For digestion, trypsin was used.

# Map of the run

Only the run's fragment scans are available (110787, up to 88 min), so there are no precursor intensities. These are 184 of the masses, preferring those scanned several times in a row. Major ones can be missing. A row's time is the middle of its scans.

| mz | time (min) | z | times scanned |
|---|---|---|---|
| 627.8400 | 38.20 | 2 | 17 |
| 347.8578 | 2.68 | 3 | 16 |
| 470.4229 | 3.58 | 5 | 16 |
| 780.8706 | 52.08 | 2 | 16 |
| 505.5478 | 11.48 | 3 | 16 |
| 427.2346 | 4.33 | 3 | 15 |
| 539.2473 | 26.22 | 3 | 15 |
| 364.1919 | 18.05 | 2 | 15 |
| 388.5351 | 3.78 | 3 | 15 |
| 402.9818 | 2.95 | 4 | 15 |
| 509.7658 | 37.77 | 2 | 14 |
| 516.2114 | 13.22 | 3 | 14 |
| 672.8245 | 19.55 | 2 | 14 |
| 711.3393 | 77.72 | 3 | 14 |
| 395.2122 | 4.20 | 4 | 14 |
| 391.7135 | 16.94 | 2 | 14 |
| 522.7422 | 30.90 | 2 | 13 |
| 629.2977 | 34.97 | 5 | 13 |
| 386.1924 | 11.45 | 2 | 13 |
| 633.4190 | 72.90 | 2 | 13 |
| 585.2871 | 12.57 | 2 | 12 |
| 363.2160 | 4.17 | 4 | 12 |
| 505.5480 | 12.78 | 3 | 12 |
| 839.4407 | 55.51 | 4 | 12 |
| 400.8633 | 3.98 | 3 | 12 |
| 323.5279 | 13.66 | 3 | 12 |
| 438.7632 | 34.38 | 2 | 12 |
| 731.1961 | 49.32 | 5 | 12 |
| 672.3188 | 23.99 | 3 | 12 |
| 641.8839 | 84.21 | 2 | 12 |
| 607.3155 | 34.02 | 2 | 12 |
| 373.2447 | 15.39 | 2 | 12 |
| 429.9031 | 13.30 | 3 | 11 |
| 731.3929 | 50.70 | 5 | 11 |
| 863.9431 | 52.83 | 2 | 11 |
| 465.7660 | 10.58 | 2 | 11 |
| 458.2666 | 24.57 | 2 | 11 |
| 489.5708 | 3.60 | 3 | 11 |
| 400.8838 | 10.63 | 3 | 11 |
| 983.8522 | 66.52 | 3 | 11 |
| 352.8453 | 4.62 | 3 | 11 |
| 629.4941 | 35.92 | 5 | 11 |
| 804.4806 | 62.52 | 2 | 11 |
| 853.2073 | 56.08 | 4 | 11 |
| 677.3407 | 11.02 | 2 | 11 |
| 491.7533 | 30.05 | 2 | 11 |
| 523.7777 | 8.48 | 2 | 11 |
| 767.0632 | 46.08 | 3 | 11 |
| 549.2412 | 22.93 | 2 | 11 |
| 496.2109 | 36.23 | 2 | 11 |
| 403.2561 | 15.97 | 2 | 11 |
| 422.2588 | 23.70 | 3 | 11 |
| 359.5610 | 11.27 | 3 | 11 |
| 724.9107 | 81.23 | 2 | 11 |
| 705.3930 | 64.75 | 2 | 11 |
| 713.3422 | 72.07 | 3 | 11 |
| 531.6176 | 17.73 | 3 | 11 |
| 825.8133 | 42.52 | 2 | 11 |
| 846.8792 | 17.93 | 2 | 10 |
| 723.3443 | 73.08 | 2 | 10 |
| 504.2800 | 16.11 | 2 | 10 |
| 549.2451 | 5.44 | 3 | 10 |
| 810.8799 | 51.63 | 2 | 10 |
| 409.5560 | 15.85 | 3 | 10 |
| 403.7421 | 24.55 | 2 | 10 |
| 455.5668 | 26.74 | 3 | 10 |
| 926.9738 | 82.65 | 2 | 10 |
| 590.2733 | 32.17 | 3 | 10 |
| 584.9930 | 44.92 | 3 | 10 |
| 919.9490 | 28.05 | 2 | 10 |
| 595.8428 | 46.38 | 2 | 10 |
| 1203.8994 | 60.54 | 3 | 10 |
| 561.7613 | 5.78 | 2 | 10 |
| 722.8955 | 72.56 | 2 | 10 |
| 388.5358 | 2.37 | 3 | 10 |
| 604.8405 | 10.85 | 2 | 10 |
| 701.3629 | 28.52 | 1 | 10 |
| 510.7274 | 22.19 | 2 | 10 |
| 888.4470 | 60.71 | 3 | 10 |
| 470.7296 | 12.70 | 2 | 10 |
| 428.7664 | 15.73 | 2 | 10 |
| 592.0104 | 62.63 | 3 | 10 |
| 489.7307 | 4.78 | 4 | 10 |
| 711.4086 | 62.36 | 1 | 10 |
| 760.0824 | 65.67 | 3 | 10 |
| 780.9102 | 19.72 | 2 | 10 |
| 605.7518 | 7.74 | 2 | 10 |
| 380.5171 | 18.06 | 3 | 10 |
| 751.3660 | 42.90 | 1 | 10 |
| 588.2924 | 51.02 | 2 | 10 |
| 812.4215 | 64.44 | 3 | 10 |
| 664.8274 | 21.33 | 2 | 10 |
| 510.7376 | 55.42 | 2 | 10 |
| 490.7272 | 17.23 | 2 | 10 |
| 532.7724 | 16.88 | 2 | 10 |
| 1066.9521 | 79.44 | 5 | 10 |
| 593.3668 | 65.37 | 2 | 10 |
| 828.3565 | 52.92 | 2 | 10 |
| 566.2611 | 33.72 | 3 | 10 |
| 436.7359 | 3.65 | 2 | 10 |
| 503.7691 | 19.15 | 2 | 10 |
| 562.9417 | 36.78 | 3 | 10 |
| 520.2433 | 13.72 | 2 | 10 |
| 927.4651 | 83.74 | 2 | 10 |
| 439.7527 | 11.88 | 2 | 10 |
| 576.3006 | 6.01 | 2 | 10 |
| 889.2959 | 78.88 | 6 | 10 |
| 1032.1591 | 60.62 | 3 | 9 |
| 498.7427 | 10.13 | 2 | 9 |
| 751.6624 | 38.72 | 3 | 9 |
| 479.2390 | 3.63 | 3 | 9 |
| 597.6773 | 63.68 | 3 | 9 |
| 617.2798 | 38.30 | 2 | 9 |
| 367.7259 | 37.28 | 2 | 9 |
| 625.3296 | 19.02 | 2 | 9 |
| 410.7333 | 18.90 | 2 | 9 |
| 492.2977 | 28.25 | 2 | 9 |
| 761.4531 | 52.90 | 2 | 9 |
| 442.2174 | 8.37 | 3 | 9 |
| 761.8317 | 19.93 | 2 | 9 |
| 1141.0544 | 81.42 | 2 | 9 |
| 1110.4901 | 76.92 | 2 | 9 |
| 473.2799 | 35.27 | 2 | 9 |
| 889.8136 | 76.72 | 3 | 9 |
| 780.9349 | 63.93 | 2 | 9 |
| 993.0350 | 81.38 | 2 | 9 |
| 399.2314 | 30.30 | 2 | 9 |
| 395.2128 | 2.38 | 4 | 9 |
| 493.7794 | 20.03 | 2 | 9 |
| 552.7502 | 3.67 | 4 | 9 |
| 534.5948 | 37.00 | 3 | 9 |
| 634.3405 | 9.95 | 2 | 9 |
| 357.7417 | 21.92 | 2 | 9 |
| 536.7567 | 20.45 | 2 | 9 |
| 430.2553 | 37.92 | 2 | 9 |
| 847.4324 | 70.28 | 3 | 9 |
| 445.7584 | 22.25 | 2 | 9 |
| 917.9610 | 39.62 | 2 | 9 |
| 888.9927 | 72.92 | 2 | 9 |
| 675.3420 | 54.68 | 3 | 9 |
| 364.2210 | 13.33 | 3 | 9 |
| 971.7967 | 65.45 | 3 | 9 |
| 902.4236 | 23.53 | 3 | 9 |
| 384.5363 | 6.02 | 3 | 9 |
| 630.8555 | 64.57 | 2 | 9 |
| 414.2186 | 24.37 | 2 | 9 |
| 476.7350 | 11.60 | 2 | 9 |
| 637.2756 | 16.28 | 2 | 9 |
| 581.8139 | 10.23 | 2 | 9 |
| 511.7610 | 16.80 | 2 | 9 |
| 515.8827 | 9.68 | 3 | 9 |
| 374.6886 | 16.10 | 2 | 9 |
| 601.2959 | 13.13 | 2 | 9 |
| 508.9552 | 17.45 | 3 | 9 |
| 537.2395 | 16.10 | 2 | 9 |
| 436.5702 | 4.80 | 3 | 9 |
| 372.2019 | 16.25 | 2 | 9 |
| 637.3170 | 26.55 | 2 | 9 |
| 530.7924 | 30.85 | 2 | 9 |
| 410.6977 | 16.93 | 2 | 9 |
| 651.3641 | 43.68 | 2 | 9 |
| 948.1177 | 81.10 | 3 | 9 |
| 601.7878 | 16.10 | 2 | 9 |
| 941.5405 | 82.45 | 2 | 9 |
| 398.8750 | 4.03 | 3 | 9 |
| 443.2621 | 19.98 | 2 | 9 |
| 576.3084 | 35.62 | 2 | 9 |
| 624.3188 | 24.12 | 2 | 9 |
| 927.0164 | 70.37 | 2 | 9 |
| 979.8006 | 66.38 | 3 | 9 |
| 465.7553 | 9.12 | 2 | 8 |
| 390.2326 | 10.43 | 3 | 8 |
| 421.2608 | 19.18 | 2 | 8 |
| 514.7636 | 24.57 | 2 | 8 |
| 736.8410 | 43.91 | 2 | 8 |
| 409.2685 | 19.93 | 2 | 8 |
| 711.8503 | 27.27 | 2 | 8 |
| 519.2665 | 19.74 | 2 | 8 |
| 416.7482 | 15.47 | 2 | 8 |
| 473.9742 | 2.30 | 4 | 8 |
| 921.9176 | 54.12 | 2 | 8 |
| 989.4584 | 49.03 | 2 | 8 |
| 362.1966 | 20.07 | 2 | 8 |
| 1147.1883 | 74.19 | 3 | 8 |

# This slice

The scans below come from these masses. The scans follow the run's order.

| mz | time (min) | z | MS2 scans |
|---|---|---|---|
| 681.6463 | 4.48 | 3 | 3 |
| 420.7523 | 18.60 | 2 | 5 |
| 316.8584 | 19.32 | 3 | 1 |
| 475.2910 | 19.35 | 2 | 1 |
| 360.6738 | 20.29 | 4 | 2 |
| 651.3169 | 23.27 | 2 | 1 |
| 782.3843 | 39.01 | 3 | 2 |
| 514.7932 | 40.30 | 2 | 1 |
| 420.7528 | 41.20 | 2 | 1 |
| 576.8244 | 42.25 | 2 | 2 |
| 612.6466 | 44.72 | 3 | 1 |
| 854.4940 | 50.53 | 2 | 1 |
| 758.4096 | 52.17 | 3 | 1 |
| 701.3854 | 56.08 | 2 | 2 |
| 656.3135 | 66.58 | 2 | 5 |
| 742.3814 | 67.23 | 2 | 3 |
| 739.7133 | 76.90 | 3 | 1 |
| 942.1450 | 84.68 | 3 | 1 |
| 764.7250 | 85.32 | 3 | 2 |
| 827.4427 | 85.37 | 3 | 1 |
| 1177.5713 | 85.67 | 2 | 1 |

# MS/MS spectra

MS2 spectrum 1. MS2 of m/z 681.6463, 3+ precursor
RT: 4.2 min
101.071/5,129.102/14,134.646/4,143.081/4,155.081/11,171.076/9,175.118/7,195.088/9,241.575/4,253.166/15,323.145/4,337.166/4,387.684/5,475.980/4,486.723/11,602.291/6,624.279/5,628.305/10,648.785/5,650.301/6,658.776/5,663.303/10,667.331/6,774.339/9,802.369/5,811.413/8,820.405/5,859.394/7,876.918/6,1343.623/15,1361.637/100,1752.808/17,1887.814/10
ID: unidentified

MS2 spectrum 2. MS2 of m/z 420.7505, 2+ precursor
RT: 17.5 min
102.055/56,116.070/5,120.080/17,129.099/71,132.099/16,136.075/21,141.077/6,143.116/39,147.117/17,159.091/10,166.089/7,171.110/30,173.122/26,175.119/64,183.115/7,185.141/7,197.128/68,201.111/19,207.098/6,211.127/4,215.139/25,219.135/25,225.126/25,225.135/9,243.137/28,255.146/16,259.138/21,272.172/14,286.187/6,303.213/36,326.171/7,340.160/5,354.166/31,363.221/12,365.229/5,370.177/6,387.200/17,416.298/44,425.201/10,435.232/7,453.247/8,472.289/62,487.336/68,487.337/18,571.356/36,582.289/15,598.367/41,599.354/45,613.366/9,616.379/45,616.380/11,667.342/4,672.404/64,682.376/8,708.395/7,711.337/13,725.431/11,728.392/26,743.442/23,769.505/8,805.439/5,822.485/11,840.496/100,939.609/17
ID: [Gln->pyro-Glu]-QLEALKR
Match probability: 99%
Other candidates: none
Marked peaks: 175.119 = y1, 303.213 = y2, 416.298 = y3, 487.336 = y4, 616.379 = y5, 225.126 = b2, 354.166 = b3, 425.201 = b4, 286.187 = y2-NH3, 598.367 = y5-H2O, 599.354 = y5-NH3, 197.128 = a2, 326.171 = a3, 840.496 = prec, 102.055 = imm E

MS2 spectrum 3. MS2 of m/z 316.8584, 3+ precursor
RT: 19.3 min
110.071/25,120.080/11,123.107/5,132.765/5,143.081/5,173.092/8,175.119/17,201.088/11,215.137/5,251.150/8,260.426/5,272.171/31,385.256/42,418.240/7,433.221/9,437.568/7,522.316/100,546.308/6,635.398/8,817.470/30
ID: IEALHLPR
Match probability: 99%
Other candidates: none
Marked peaks: 175.119 = y1, 272.171 = y2, 385.256 = y3, 522.316 = y4, 635.398 = y5, 418.240 = y7++, 817.470 = y7-H2O, 546.308 = b5-H2O, 215.137 = a2, 173.092 = int(EA-CO), 201.088 = int(EA), 251.150 = int(LH), 110.071 = imm H

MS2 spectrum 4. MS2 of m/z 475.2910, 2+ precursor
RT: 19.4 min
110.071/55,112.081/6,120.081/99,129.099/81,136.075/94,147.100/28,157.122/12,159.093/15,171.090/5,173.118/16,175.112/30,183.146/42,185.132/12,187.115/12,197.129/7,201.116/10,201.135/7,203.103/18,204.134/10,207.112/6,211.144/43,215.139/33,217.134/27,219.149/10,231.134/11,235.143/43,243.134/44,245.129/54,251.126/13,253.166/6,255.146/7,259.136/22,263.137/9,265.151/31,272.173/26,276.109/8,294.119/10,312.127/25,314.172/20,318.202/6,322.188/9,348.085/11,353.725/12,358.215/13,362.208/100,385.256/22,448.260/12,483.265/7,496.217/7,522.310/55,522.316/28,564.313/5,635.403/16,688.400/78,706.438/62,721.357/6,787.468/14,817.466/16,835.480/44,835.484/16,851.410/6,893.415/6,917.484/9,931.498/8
ID: IEALHLPR as its M+1 isotope
Match probability: 90%
Other candidates: none
Marked peaks: 272.173 = y2, 385.256 = y3, 522.316 = y4, 635.403 = y5, 318.202 = y5++, 706.438 = y6, 353.725 = y6++, 835.480 = y7, 243.134 = b2, 314.172 = b3, 564.313 = b5, 255.146 = y2-NH3, 817.466 = y7-H2O, 215.139 = a2, 322.188 = int(ALH), 110.071 = imm H

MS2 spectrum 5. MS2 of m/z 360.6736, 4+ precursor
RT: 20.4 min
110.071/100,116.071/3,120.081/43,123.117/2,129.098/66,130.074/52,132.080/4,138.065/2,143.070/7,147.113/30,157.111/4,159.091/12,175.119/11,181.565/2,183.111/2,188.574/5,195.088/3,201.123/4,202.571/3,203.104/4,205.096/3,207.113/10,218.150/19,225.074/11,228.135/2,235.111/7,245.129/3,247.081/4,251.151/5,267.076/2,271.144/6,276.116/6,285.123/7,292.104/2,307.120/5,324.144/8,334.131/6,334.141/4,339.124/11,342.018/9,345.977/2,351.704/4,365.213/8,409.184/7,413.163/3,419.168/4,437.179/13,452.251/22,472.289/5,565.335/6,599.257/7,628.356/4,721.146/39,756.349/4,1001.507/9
ID: DWHPSDHISFAK
Match probability: 99%
Other candidates: none
Marked peaks: 147.113 = y1, 218.150 = y2, 183.111 = y3++, 452.251 = y4, 565.335 = y5, 351.704 = y6++, 1001.507 = y9, 201.123 = y2-NH3, 251.151 = int(HI), 324.144 = int(WH), 437.179 = int(HPSD), 110.071 = imm H, 120.081 = imm F, 159.091 = imm W

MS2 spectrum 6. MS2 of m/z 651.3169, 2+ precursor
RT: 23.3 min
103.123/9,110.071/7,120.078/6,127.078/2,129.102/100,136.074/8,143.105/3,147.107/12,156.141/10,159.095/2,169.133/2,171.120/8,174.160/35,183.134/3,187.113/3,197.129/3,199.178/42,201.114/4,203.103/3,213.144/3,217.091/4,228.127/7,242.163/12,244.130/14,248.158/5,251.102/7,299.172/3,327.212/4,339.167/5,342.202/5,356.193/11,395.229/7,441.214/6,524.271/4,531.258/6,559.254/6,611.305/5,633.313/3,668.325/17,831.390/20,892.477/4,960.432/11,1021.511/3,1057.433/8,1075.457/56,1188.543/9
ID: IIDEYGSEFTK
Match probability: 99%
Other candidates: none
Marked peaks: 248.158 = y2, 395.229 = y3, 524.271 = y4, 611.305 = y5, 668.325 = y6, 831.390 = y7, 960.432 = y8, 1075.457 = y9, 1188.543 = y10, 342.202 = b3, 129.102 = y1-H2O, 199.178 = a2, 136.074 = imm Y

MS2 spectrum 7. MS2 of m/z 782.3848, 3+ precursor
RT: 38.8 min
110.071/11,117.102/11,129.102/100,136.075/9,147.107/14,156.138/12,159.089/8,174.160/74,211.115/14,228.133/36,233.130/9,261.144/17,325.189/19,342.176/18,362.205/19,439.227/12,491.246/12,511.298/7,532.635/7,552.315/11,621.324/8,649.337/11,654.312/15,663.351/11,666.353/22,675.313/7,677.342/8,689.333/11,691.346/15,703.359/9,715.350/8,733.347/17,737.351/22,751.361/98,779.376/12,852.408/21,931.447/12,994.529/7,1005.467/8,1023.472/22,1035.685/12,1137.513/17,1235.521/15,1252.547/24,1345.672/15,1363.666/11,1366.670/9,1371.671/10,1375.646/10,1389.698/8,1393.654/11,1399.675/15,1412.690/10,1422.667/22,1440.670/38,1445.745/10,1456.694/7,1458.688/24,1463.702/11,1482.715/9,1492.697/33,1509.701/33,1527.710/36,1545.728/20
ID: VQNPLNLASGVDNGNTPYETNK
Match probability: 99%
Other candidates: none
Marked peaks: 362.205 = y3, 491.246 = y4, 654.312 = y5, 751.361 = y6, 852.408 = y7, 1023.472 = y9, 1137.513 = y10, 1252.547 = y11, 228.133 = b2, 342.176 = b3, 439.227 = b4, 552.315 = b5, 666.353 = b6, 994.529 = b10, 129.102 = y1-H2O, 733.347 = y6-H2O, 1005.467 = y9-H2O, 1235.521 = y11-NH3, 649.337 = b6-NH3, 325.189 = int(NPL), 136.075 = imm Y

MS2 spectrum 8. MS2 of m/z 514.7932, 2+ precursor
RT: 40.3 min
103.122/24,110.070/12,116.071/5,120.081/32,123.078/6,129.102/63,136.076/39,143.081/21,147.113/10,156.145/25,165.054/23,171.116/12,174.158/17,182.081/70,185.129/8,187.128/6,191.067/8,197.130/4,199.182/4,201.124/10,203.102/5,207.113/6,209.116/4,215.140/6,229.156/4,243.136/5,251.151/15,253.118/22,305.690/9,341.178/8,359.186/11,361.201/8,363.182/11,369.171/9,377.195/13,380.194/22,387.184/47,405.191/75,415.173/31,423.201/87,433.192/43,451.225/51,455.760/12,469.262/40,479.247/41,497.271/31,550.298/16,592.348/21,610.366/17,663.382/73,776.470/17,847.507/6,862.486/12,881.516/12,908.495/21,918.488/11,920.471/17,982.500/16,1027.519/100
ID: LHEVIAIAY
Match probability: 99%
Other candidates: none
Marked peaks: 182.081 = y1, 253.118 = y2, 251.151 = b2, 380.194 = b3, 592.348 = b5, 663.382 = b6, 776.470 = b7, 847.507 = b8, 110.070 = imm H, 136.076 = imm Y

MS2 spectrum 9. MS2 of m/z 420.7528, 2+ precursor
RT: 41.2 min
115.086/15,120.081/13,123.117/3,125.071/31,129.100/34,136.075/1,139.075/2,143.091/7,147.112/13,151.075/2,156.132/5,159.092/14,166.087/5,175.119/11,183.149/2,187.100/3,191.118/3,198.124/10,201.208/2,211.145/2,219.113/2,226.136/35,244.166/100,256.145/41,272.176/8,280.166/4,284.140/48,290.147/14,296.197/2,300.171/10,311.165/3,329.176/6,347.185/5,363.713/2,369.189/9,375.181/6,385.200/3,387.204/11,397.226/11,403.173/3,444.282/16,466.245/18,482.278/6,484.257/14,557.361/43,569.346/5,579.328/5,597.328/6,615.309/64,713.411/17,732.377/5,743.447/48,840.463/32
ID: PWISLPK
Match probability: 99%
Other candidates: none
Marked peaks: 147.112 = y1, 244.166 = y2, 444.282 = y4, 557.361 = y5, 743.447 = y6, 284.140 = b2, 397.226 = b3, 484.257 = b4, 363.713 = y6-NH3++, 466.245 = b4-H2O, 579.328 = b5-H2O, 256.145 = a2, 183.149 = int(LP-CO), 211.145 = int(LP), 272.176 = int(WI-CO), 300.171 = int(WI), 387.204 = int(WIS), 159.092 = imm W

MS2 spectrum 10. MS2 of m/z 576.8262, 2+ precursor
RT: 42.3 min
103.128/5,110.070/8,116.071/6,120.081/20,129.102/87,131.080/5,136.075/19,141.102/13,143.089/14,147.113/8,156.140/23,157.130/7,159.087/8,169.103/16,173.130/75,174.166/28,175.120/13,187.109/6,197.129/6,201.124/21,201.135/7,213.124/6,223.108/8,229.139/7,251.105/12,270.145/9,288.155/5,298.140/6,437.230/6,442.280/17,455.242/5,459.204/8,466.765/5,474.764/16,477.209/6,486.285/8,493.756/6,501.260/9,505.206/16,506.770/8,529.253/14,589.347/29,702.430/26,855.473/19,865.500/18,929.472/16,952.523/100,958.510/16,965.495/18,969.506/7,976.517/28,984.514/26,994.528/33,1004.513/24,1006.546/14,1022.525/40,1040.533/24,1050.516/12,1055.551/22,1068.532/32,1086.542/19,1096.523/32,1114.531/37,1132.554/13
ID: TVSYIFPVAR
Match probability: 99%
Other candidates: none
Marked peaks: 175.120 = y1, 442.280 = y4, 589.347 = y5, 702.430 = y6, 865.500 = y7, 952.523 = y8, 201.124 = b2, 288.155 = b3, 270.145 = b3-H2O, 173.130 = a2, 120.081 = imm F, 136.075 = imm Y

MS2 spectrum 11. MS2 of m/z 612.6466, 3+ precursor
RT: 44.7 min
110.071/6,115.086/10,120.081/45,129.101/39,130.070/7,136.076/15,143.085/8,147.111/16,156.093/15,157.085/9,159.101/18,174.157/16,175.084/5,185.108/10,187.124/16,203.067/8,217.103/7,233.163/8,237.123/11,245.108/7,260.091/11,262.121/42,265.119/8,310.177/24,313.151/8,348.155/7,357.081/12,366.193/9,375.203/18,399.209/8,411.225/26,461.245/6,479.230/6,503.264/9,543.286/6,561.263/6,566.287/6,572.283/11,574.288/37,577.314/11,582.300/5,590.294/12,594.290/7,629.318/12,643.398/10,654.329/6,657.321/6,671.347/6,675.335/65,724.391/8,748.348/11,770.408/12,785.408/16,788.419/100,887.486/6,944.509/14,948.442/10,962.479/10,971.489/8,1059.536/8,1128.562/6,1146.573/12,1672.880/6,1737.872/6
ID: FNIQSVSDGVLTYTYK as its M+1 isotope
Match probability: 99%
Other candidates: none
Marked peaks: 147.111 = y1, 310.177 = y2, 411.225 = y3, 574.288 = y4, 675.335 = y5, 788.419 = y6, 887.486 = y7, 944.509 = y8, 1059.536 = y9, 1146.573 = y10, 262.121 = b2, 375.203 = b3, 503.264 = b4, 590.294 = b5, 948.442 = b9, 129.101 = y1-H2O, 657.321 = y5-H2O, 770.408 = y6-H2O, 1128.562 = y10-H2O, 572.283 = b5-H2O, 671.347 = b6-H2O, 203.067 = int(SD), 237.123 = int(TY-CO), 265.119 = int(TY), 120.081 = imm F, 136.076 = imm Y

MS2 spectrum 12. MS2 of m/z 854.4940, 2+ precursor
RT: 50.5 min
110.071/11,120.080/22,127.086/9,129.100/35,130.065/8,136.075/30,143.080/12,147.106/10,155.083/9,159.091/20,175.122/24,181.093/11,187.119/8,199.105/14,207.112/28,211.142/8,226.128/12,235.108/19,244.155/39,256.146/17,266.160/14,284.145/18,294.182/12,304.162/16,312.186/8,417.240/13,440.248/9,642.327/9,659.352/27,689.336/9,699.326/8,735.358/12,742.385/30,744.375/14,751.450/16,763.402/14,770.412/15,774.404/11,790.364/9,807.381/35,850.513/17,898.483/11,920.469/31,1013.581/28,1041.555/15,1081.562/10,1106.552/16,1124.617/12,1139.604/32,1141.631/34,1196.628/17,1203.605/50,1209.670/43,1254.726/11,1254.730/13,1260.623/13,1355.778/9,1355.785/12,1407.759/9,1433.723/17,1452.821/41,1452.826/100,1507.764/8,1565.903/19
ID: AALPTIQYVLEHKPK
Match probability: 99%
Other candidates: none
Marked peaks: 751.450 = y6, 850.513 = y7, 1013.581 = y8, 1141.631 = y9, 1254.726 = y10, 1355.778 = y11, 1452.821 = y12, 1565.903 = y13, 143.080 = b2, 129.100 = y1-H2O, 417.240 = y7-NH3++, 1124.617 = y9-NH3, 440.248 = int(PTIQ), 110.071 = imm H, 136.075 = imm Y

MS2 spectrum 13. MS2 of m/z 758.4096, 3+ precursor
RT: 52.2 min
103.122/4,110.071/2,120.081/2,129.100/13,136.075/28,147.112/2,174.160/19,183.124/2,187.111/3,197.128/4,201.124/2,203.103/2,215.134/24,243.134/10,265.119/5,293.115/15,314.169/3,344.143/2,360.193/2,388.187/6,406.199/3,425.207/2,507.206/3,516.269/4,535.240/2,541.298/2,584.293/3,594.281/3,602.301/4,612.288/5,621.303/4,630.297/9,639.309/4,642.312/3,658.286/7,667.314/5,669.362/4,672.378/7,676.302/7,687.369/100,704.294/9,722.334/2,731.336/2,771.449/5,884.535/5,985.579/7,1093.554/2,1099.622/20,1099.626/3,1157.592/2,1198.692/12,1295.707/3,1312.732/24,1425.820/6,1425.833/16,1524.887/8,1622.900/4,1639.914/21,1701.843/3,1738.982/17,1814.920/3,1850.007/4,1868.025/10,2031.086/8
ID: ELYEVDVLNVNTLVRPNGTK
Match probability: 99%
Other candidates: none
Marked peaks: 147.112 = y1, 672.378 = y6, 771.449 = y7, 884.535 = y8, 985.579 = y9, 1099.622 = y10, 1198.692 = y11, 1312.732 = y12, 1425.820 = y13, 1524.887 = y14, 1639.914 = y15, 1738.982 = y16, 1868.025 = y17, 2031.086 = y18, 243.134 = b2, 406.199 = b3, 535.240 = b4, 1295.707 = y12-NH3, 1622.900 = y15-NH3, 1850.007 = y17-H2O, 388.187 = b3-H2O, 265.119 = int(YE-CO), 293.115 = int(YE), 314.169 = int(VDV), 344.143 = int(EVD), 507.206 = int(YEVD), 136.075 = imm Y

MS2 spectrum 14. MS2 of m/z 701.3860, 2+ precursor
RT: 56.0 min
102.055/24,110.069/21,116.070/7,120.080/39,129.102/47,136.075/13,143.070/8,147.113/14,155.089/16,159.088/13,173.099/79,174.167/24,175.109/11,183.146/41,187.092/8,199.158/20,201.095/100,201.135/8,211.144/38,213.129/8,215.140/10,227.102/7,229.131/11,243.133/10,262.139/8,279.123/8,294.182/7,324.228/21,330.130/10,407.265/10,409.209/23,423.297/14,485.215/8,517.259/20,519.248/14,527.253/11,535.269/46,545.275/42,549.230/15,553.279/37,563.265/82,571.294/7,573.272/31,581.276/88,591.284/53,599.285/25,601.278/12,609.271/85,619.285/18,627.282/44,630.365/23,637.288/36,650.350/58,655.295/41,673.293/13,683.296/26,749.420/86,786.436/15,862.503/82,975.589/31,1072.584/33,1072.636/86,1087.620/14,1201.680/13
ID: AEEPLIVLQFDK
Match probability: 99%
Other candidates: none
Marked peaks: 147.113 = y1, 262.139 = y2, 409.209 = y3, 650.350 = y5, 749.420 = y6, 862.503 = y7, 975.589 = y8, 1072.636 = y9, 1201.680 = y10, 330.130 = b3, 129.102 = y1-H2O, 324.228 = int(PLI), 423.297 = int(PLIV), 102.055 = imm E, 120.080 = imm F

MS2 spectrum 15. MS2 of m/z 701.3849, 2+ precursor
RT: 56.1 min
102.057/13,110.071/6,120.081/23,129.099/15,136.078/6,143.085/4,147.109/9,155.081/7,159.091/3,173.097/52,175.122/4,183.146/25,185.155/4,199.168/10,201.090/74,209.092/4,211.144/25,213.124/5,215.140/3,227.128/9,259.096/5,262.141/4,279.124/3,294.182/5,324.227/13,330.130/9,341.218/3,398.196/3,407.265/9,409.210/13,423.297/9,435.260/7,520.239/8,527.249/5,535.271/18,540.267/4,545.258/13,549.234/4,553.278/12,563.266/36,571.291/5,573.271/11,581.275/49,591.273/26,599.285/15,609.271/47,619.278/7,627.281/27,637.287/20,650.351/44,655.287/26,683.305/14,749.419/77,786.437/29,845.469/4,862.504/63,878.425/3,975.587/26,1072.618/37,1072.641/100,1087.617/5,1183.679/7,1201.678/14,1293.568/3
The same precursor as scan 14 and at about the same time. Recurring here: that scan's y2, y3, y5, y6, y7, y8, y9 and y10.
ID: AEEPLIVLQFDK
Match probability: 99%
Other candidates: none
Marked peaks: 262.141 = y2, 409.210 = y3, 650.351 = y5, 749.419 = y6, 862.504 = y7, 975.587 = y8, 1072.641 = y9, 1201.678 = y10, 201.090 = b2, 330.130 = b3, 540.267 = b5, 520.239 = y4-NH3, 845.469 = y7-NH3, 1183.679 = y10-H2O, 211.144 = int(PL), 324.227 = int(PLI), 341.218 = int(VLQ), 423.297 = int(PLIV), 120.081 = imm F

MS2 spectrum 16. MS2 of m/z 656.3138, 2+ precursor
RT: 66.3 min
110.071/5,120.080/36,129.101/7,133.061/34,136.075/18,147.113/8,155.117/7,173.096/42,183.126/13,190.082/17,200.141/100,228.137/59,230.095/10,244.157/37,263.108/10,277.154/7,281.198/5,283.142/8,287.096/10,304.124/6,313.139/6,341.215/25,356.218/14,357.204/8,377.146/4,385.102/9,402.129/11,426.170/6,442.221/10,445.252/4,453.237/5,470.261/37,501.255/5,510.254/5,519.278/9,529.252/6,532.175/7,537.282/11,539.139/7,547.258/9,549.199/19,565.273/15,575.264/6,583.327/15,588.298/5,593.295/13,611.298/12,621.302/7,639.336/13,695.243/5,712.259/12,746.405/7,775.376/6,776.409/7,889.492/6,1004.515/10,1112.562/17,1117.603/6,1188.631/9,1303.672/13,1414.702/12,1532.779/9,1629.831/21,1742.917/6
ID: NIIELYFDNGN
Match probability: 99%
Other candidates: none
Marked peaks: 133.061 = y1, 190.082 = y2, 304.124 = y3, 228.137 = b2, 341.215 = b3, 470.261 = b4, 746.405 = b6, 287.096 = y3-NH3, 402.129 = y4-NH3, 549.199 = y5-NH3, 712.259 = y6-NH3, 453.237 = b4-NH3, 200.141 = a2, 277.154 = int(LY), 356.218 = int(IIE), 377.146 = int(FDN), 519.278 = int(IELY), 120.080 = imm F, 136.075 = imm Y

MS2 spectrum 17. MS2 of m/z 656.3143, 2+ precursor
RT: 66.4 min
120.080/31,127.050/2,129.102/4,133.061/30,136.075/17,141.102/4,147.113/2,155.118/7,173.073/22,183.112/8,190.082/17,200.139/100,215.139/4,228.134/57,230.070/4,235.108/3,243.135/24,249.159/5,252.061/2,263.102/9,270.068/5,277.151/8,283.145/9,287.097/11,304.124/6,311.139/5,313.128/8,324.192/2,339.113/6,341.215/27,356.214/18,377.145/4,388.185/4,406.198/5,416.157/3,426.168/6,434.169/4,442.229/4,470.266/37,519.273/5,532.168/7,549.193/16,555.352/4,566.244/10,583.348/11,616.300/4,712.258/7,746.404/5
The same precursor as scan 16 and at about the same time. Shared peaks include that scan's b2, b3, b4, b6, y1, y2 and y3.
ID: NIIELYFDNGN
Match probability: 99%
Other candidates: none
Marked peaks: 133.061 = y1, 190.082 = y2, 304.124 = y3, 228.134 = b2, 341.215 = b3, 470.266 = b4, 583.348 = b5, 746.404 = b6, 287.097 = y3-NH3, 549.193 = y5-NH3, 712.258 = y6-NH3, 324.192 = b3-NH3, 200.139 = a2, 555.352 = a5, 215.139 = int(IE-CO), 235.108 = int(FD-CO), 243.135 = int(IE), 263.102 = int(FD), 283.145 = int(YF-CO), 311.139 = int(YF), 356.214 = int(IIE), 377.145 = int(FDN), 388.185 = int(ELY-H2O), 406.198 = int(ELY), 426.168 = int(YFD), 434.169 = int(FDNG), 120.080 = imm F, 136.075 = imm Y

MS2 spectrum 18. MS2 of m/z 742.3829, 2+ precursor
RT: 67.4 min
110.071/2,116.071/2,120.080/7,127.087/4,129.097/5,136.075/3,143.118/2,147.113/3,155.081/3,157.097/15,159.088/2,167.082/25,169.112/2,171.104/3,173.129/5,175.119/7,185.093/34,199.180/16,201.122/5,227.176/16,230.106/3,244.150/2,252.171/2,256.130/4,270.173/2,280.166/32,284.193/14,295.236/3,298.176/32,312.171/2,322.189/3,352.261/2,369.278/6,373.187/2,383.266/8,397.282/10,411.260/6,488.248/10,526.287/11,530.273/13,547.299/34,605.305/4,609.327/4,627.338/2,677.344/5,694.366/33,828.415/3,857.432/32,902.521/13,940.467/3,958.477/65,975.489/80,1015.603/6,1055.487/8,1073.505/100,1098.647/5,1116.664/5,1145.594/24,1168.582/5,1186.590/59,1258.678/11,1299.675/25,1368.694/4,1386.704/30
ID: PSLLDTYFPQFR
Match probability: 99%
Other candidates: none
Marked peaks: 175.119 = y1, 322.189 = y2, 547.299 = y4, 694.366 = y5, 857.432 = y6, 958.477 = y7, 1073.505 = y8, 1186.590 = y9, 1299.675 = y10, 1386.704 = y11, 185.093 = b2, 298.176 = b3, 411.260 = b4, 526.287 = b5, 627.338 = b6, 530.273 = y4-NH3, 677.344 = y5-NH3, 940.467 = y7-H2O, 1055.487 = y8-H2O, 1168.582 = y9-H2O, 1368.694 = y11-H2O, 167.082 = b2-H2O, 280.166 = b3-H2O, 609.327 = b6-H2O, 157.097 = a2, 383.266 = a4, 173.129 = int(SL-CO), 199.180 = int(LL-CO), 201.122 = int(SL), 227.176 = int(LL), 373.187 = int(FPQ), 120.080 = imm F, 136.075 = imm Y

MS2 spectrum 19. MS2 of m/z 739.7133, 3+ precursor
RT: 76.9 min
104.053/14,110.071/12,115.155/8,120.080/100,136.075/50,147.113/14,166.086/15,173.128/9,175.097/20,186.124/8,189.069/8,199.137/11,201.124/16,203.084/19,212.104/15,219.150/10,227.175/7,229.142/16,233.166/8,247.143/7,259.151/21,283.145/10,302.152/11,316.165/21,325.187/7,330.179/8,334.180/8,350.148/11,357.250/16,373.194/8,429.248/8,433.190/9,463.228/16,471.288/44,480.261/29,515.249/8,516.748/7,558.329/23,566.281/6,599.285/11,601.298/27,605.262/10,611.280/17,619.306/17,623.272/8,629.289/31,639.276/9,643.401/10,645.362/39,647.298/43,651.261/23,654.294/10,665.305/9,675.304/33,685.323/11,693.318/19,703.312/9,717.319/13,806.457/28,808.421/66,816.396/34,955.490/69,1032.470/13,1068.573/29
ID: MAVAESQVFSVLFYSSPNLK
Match probability: 99%
Other candidates: none
Marked peaks: 147.113 = y1, 471.288 = y4, 558.329 = y5, 645.362 = y6, 808.421 = y7, 955.490 = y8, 1068.573 = y9, 203.084 = b2, 302.152 = b3, 373.194 = b4, 717.319 = b7, 816.396 = b8, 1032.470 = b10-H2O, 212.104 = int(PN), 219.150 = int(VF-CO), 247.143 = int(VF), 325.187 = int(PNL), 104.053 = imm M, 120.080 = imm F, 136.075 = imm Y

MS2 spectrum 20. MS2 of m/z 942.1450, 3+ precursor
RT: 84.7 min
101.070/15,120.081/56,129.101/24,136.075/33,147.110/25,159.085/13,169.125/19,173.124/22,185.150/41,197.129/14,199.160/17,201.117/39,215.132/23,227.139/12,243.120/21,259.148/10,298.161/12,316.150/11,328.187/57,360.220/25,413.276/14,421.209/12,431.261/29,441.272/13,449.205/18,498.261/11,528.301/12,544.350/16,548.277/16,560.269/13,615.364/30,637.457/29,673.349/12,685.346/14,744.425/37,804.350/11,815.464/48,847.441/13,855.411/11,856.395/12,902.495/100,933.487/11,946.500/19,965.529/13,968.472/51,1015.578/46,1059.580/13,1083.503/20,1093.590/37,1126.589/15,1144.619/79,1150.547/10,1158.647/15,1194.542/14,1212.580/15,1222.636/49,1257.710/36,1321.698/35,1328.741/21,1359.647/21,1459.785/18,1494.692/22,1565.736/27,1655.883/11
ID: IVDISYGGENGFNQAIELSAEALANVK as its M+2 isotope
Match probability: 90%
Other candidates: IVDISYGGEN[Deamidated]GFNQAIELSAEALANVK as its M+1 isotope 5%
Either deamidation, or the instrument picked a heavier isotope.
Marked peaks (first sequence): 360.220 = y3, 431.261 = y4, 544.350 = y5, 744.425 = y7, 815.464 = y8, 902.495 = y9, 1015.578 = y10, 1144.619 = y11, 1257.710 = y12, 1328.741 = y13, 328.187 = b3, 441.272 = b4, 528.301 = b5, 1494.692 = b14, 1565.736 = b15, 129.101 = y1-H2O, 673.349 = b6-H2O, 413.276 = a4, 316.150 = int(DIS), 421.209 = int(ISYG), 101.070 = imm Q, 120.081 = imm F, 136.075 = imm Y

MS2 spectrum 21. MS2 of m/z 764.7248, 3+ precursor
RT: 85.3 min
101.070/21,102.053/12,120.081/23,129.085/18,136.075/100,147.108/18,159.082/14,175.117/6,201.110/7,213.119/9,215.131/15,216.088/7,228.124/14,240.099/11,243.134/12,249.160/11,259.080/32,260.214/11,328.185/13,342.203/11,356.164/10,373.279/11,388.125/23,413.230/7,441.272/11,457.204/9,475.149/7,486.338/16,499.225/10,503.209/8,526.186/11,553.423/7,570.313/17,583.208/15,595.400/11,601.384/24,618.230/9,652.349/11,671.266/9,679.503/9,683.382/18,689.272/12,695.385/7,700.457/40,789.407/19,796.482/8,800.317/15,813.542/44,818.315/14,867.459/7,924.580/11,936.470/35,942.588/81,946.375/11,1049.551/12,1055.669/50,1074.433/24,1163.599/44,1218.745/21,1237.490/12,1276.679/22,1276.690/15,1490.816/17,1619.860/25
ID: GTSQEDAEQQYIELVDLLIK
Match probability: 99%
Other candidates: none
Marked peaks: 373.279 = y3, 601.384 = y5, 700.457 = y6, 813.542 = y7, 942.588 = y8, 1055.669 = y9, 1218.745 = y10, 503.209 = b5, 618.230 = b6, 689.272 = b7, 818.315 = b8, 946.375 = b9, 1074.433 = b10, 1237.490 = b11, 924.580 = y8-H2O, 671.266 = b7-H2O, 800.317 = b8-H2O, 243.134 = int(IE), 328.185 = int(LVD), 342.203 = int(ELV), 441.272 = int(LVDL), 457.204 = int(AEQQ), 101.070 = imm Q, 136.075 = imm Y

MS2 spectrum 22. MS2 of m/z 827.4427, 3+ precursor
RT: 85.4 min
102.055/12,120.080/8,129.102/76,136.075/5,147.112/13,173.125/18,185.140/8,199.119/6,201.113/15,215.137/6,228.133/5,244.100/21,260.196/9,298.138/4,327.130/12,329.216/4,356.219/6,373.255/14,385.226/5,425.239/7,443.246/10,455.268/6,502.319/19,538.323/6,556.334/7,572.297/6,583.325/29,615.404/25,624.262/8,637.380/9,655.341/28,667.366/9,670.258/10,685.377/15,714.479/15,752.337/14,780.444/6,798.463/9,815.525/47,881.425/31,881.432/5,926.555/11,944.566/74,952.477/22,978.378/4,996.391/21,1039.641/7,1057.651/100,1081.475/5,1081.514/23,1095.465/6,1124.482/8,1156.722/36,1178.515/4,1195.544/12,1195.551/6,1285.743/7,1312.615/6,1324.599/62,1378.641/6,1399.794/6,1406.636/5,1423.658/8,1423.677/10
ID: SLKPNDPEAENEVLETVLELIK
Match probability: 99%
Other candidates: none
Marked peaks: 147.112 = y1, 260.196 = y2, 502.319 = y4, 615.404 = y5, 714.479 = y6, 815.525 = y7, 944.566 = y8, 1057.651 = y9, 1156.722 = y10, 1285.743 = y11, 1399.794 = y12, 329.216 = b3, 655.341 = b6, 881.432 = b8, 952.477 = b9, 1081.514 = b10, 1195.551 = b11, 1324.599 = b12, 1423.677 = b13, 129.102 = y1-H2O, 926.555 = y8-H2O, 1039.641 = y9-H2O, 1178.515 = b11-NH3, 1406.636 = b13-NH3, 173.125 = a2, 298.138 = int(PEA), 327.130 = int(PND), 356.219 = int(LEL), 443.246 = int(VLET), 624.262 = int(PNDPEA), 102.055 = imm E

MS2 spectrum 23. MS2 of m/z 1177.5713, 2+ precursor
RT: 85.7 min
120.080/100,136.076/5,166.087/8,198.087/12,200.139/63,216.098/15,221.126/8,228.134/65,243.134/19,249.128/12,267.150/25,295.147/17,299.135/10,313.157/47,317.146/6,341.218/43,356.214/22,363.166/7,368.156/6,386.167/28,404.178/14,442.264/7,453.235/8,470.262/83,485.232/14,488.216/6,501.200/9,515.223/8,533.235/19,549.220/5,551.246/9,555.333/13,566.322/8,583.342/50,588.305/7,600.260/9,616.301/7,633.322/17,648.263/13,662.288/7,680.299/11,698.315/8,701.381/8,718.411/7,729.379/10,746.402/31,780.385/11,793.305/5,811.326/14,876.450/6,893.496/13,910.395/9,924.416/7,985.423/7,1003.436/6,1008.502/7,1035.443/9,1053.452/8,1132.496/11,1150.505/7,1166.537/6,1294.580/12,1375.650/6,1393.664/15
Relative to scan 17, this peptide measures about 1042.51 Da heavier. Recurring here: scan 17's b2, b3, b4, b5 and b6.
ID: NIIELYFDNGNVVSTNTFFF
Match probability: 90%
Other candidates: none
Marked peaks: 166.087 = y1, 313.157 = y2, 228.134 = b2, 341.218 = b3, 470.262 = b4, 583.342 = b5, 746.402 = b6, 1008.502 = b8, 295.147 = y2-H2O, 453.235 = b4-NH3, 566.322 = b5-NH3, 729.379 = b6-NH3, 876.450 = b7-NH3, 1375.650 = b12-NH3, 200.139 = a2, 442.264 = a4, 718.411 = a6, 198.087 = int(TN-H2O), 216.098 = int(TN), 243.134 = int(IE), 299.135 = int(TNT-H2O), 317.146 = int(TNT), 363.166 = int(NTF), 404.178 = int(STNT), 120.080 = imm F, 136.076 = imm Y

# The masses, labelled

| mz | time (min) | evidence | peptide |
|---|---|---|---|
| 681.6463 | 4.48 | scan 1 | not assigned |
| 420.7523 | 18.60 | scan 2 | [Gln->pyro-Glu]-QLEALKR |
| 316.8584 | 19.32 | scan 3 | IEALHLPR |
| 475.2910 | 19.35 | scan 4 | IEALHLPR as its M+1 isotope |
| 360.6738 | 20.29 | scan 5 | DWHPSDHISFAK |
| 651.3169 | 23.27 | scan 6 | IIDEYGSEFTK |
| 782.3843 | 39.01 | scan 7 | VQNPLNLASGVDNGNTPYETNK |
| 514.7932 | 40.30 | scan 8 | LHEVIAIAY |
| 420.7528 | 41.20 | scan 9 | PWISLPK |
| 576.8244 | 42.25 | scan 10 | TVSYIFPVAR |
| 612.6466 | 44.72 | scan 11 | FNIQSVSDGVLTYTYK as its M+1 isotope |
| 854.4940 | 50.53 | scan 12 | AALPTIQYVLEHKPK |
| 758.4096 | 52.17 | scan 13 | ELYEVDVLNVNTLVRPNGTK |
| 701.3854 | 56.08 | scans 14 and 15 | AEEPLIVLQFDK |
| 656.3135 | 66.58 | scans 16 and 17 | NIIELYFDNGN |
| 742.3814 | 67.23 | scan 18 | PSLLDTYFPQFR |
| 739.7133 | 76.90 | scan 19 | MAVAESQVFSVLFYSSPNLK |
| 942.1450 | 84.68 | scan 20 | IVDISYGGENGFNQAIELSAEALANVK as its M+2 isotope |
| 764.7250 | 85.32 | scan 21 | GTSQEDAEQQYIELVDLLIK |
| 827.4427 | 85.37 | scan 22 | SLKPNDPEAENEVLETVLELIK |
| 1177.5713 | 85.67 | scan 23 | NIIELYFDNGNVVSTNTFFF |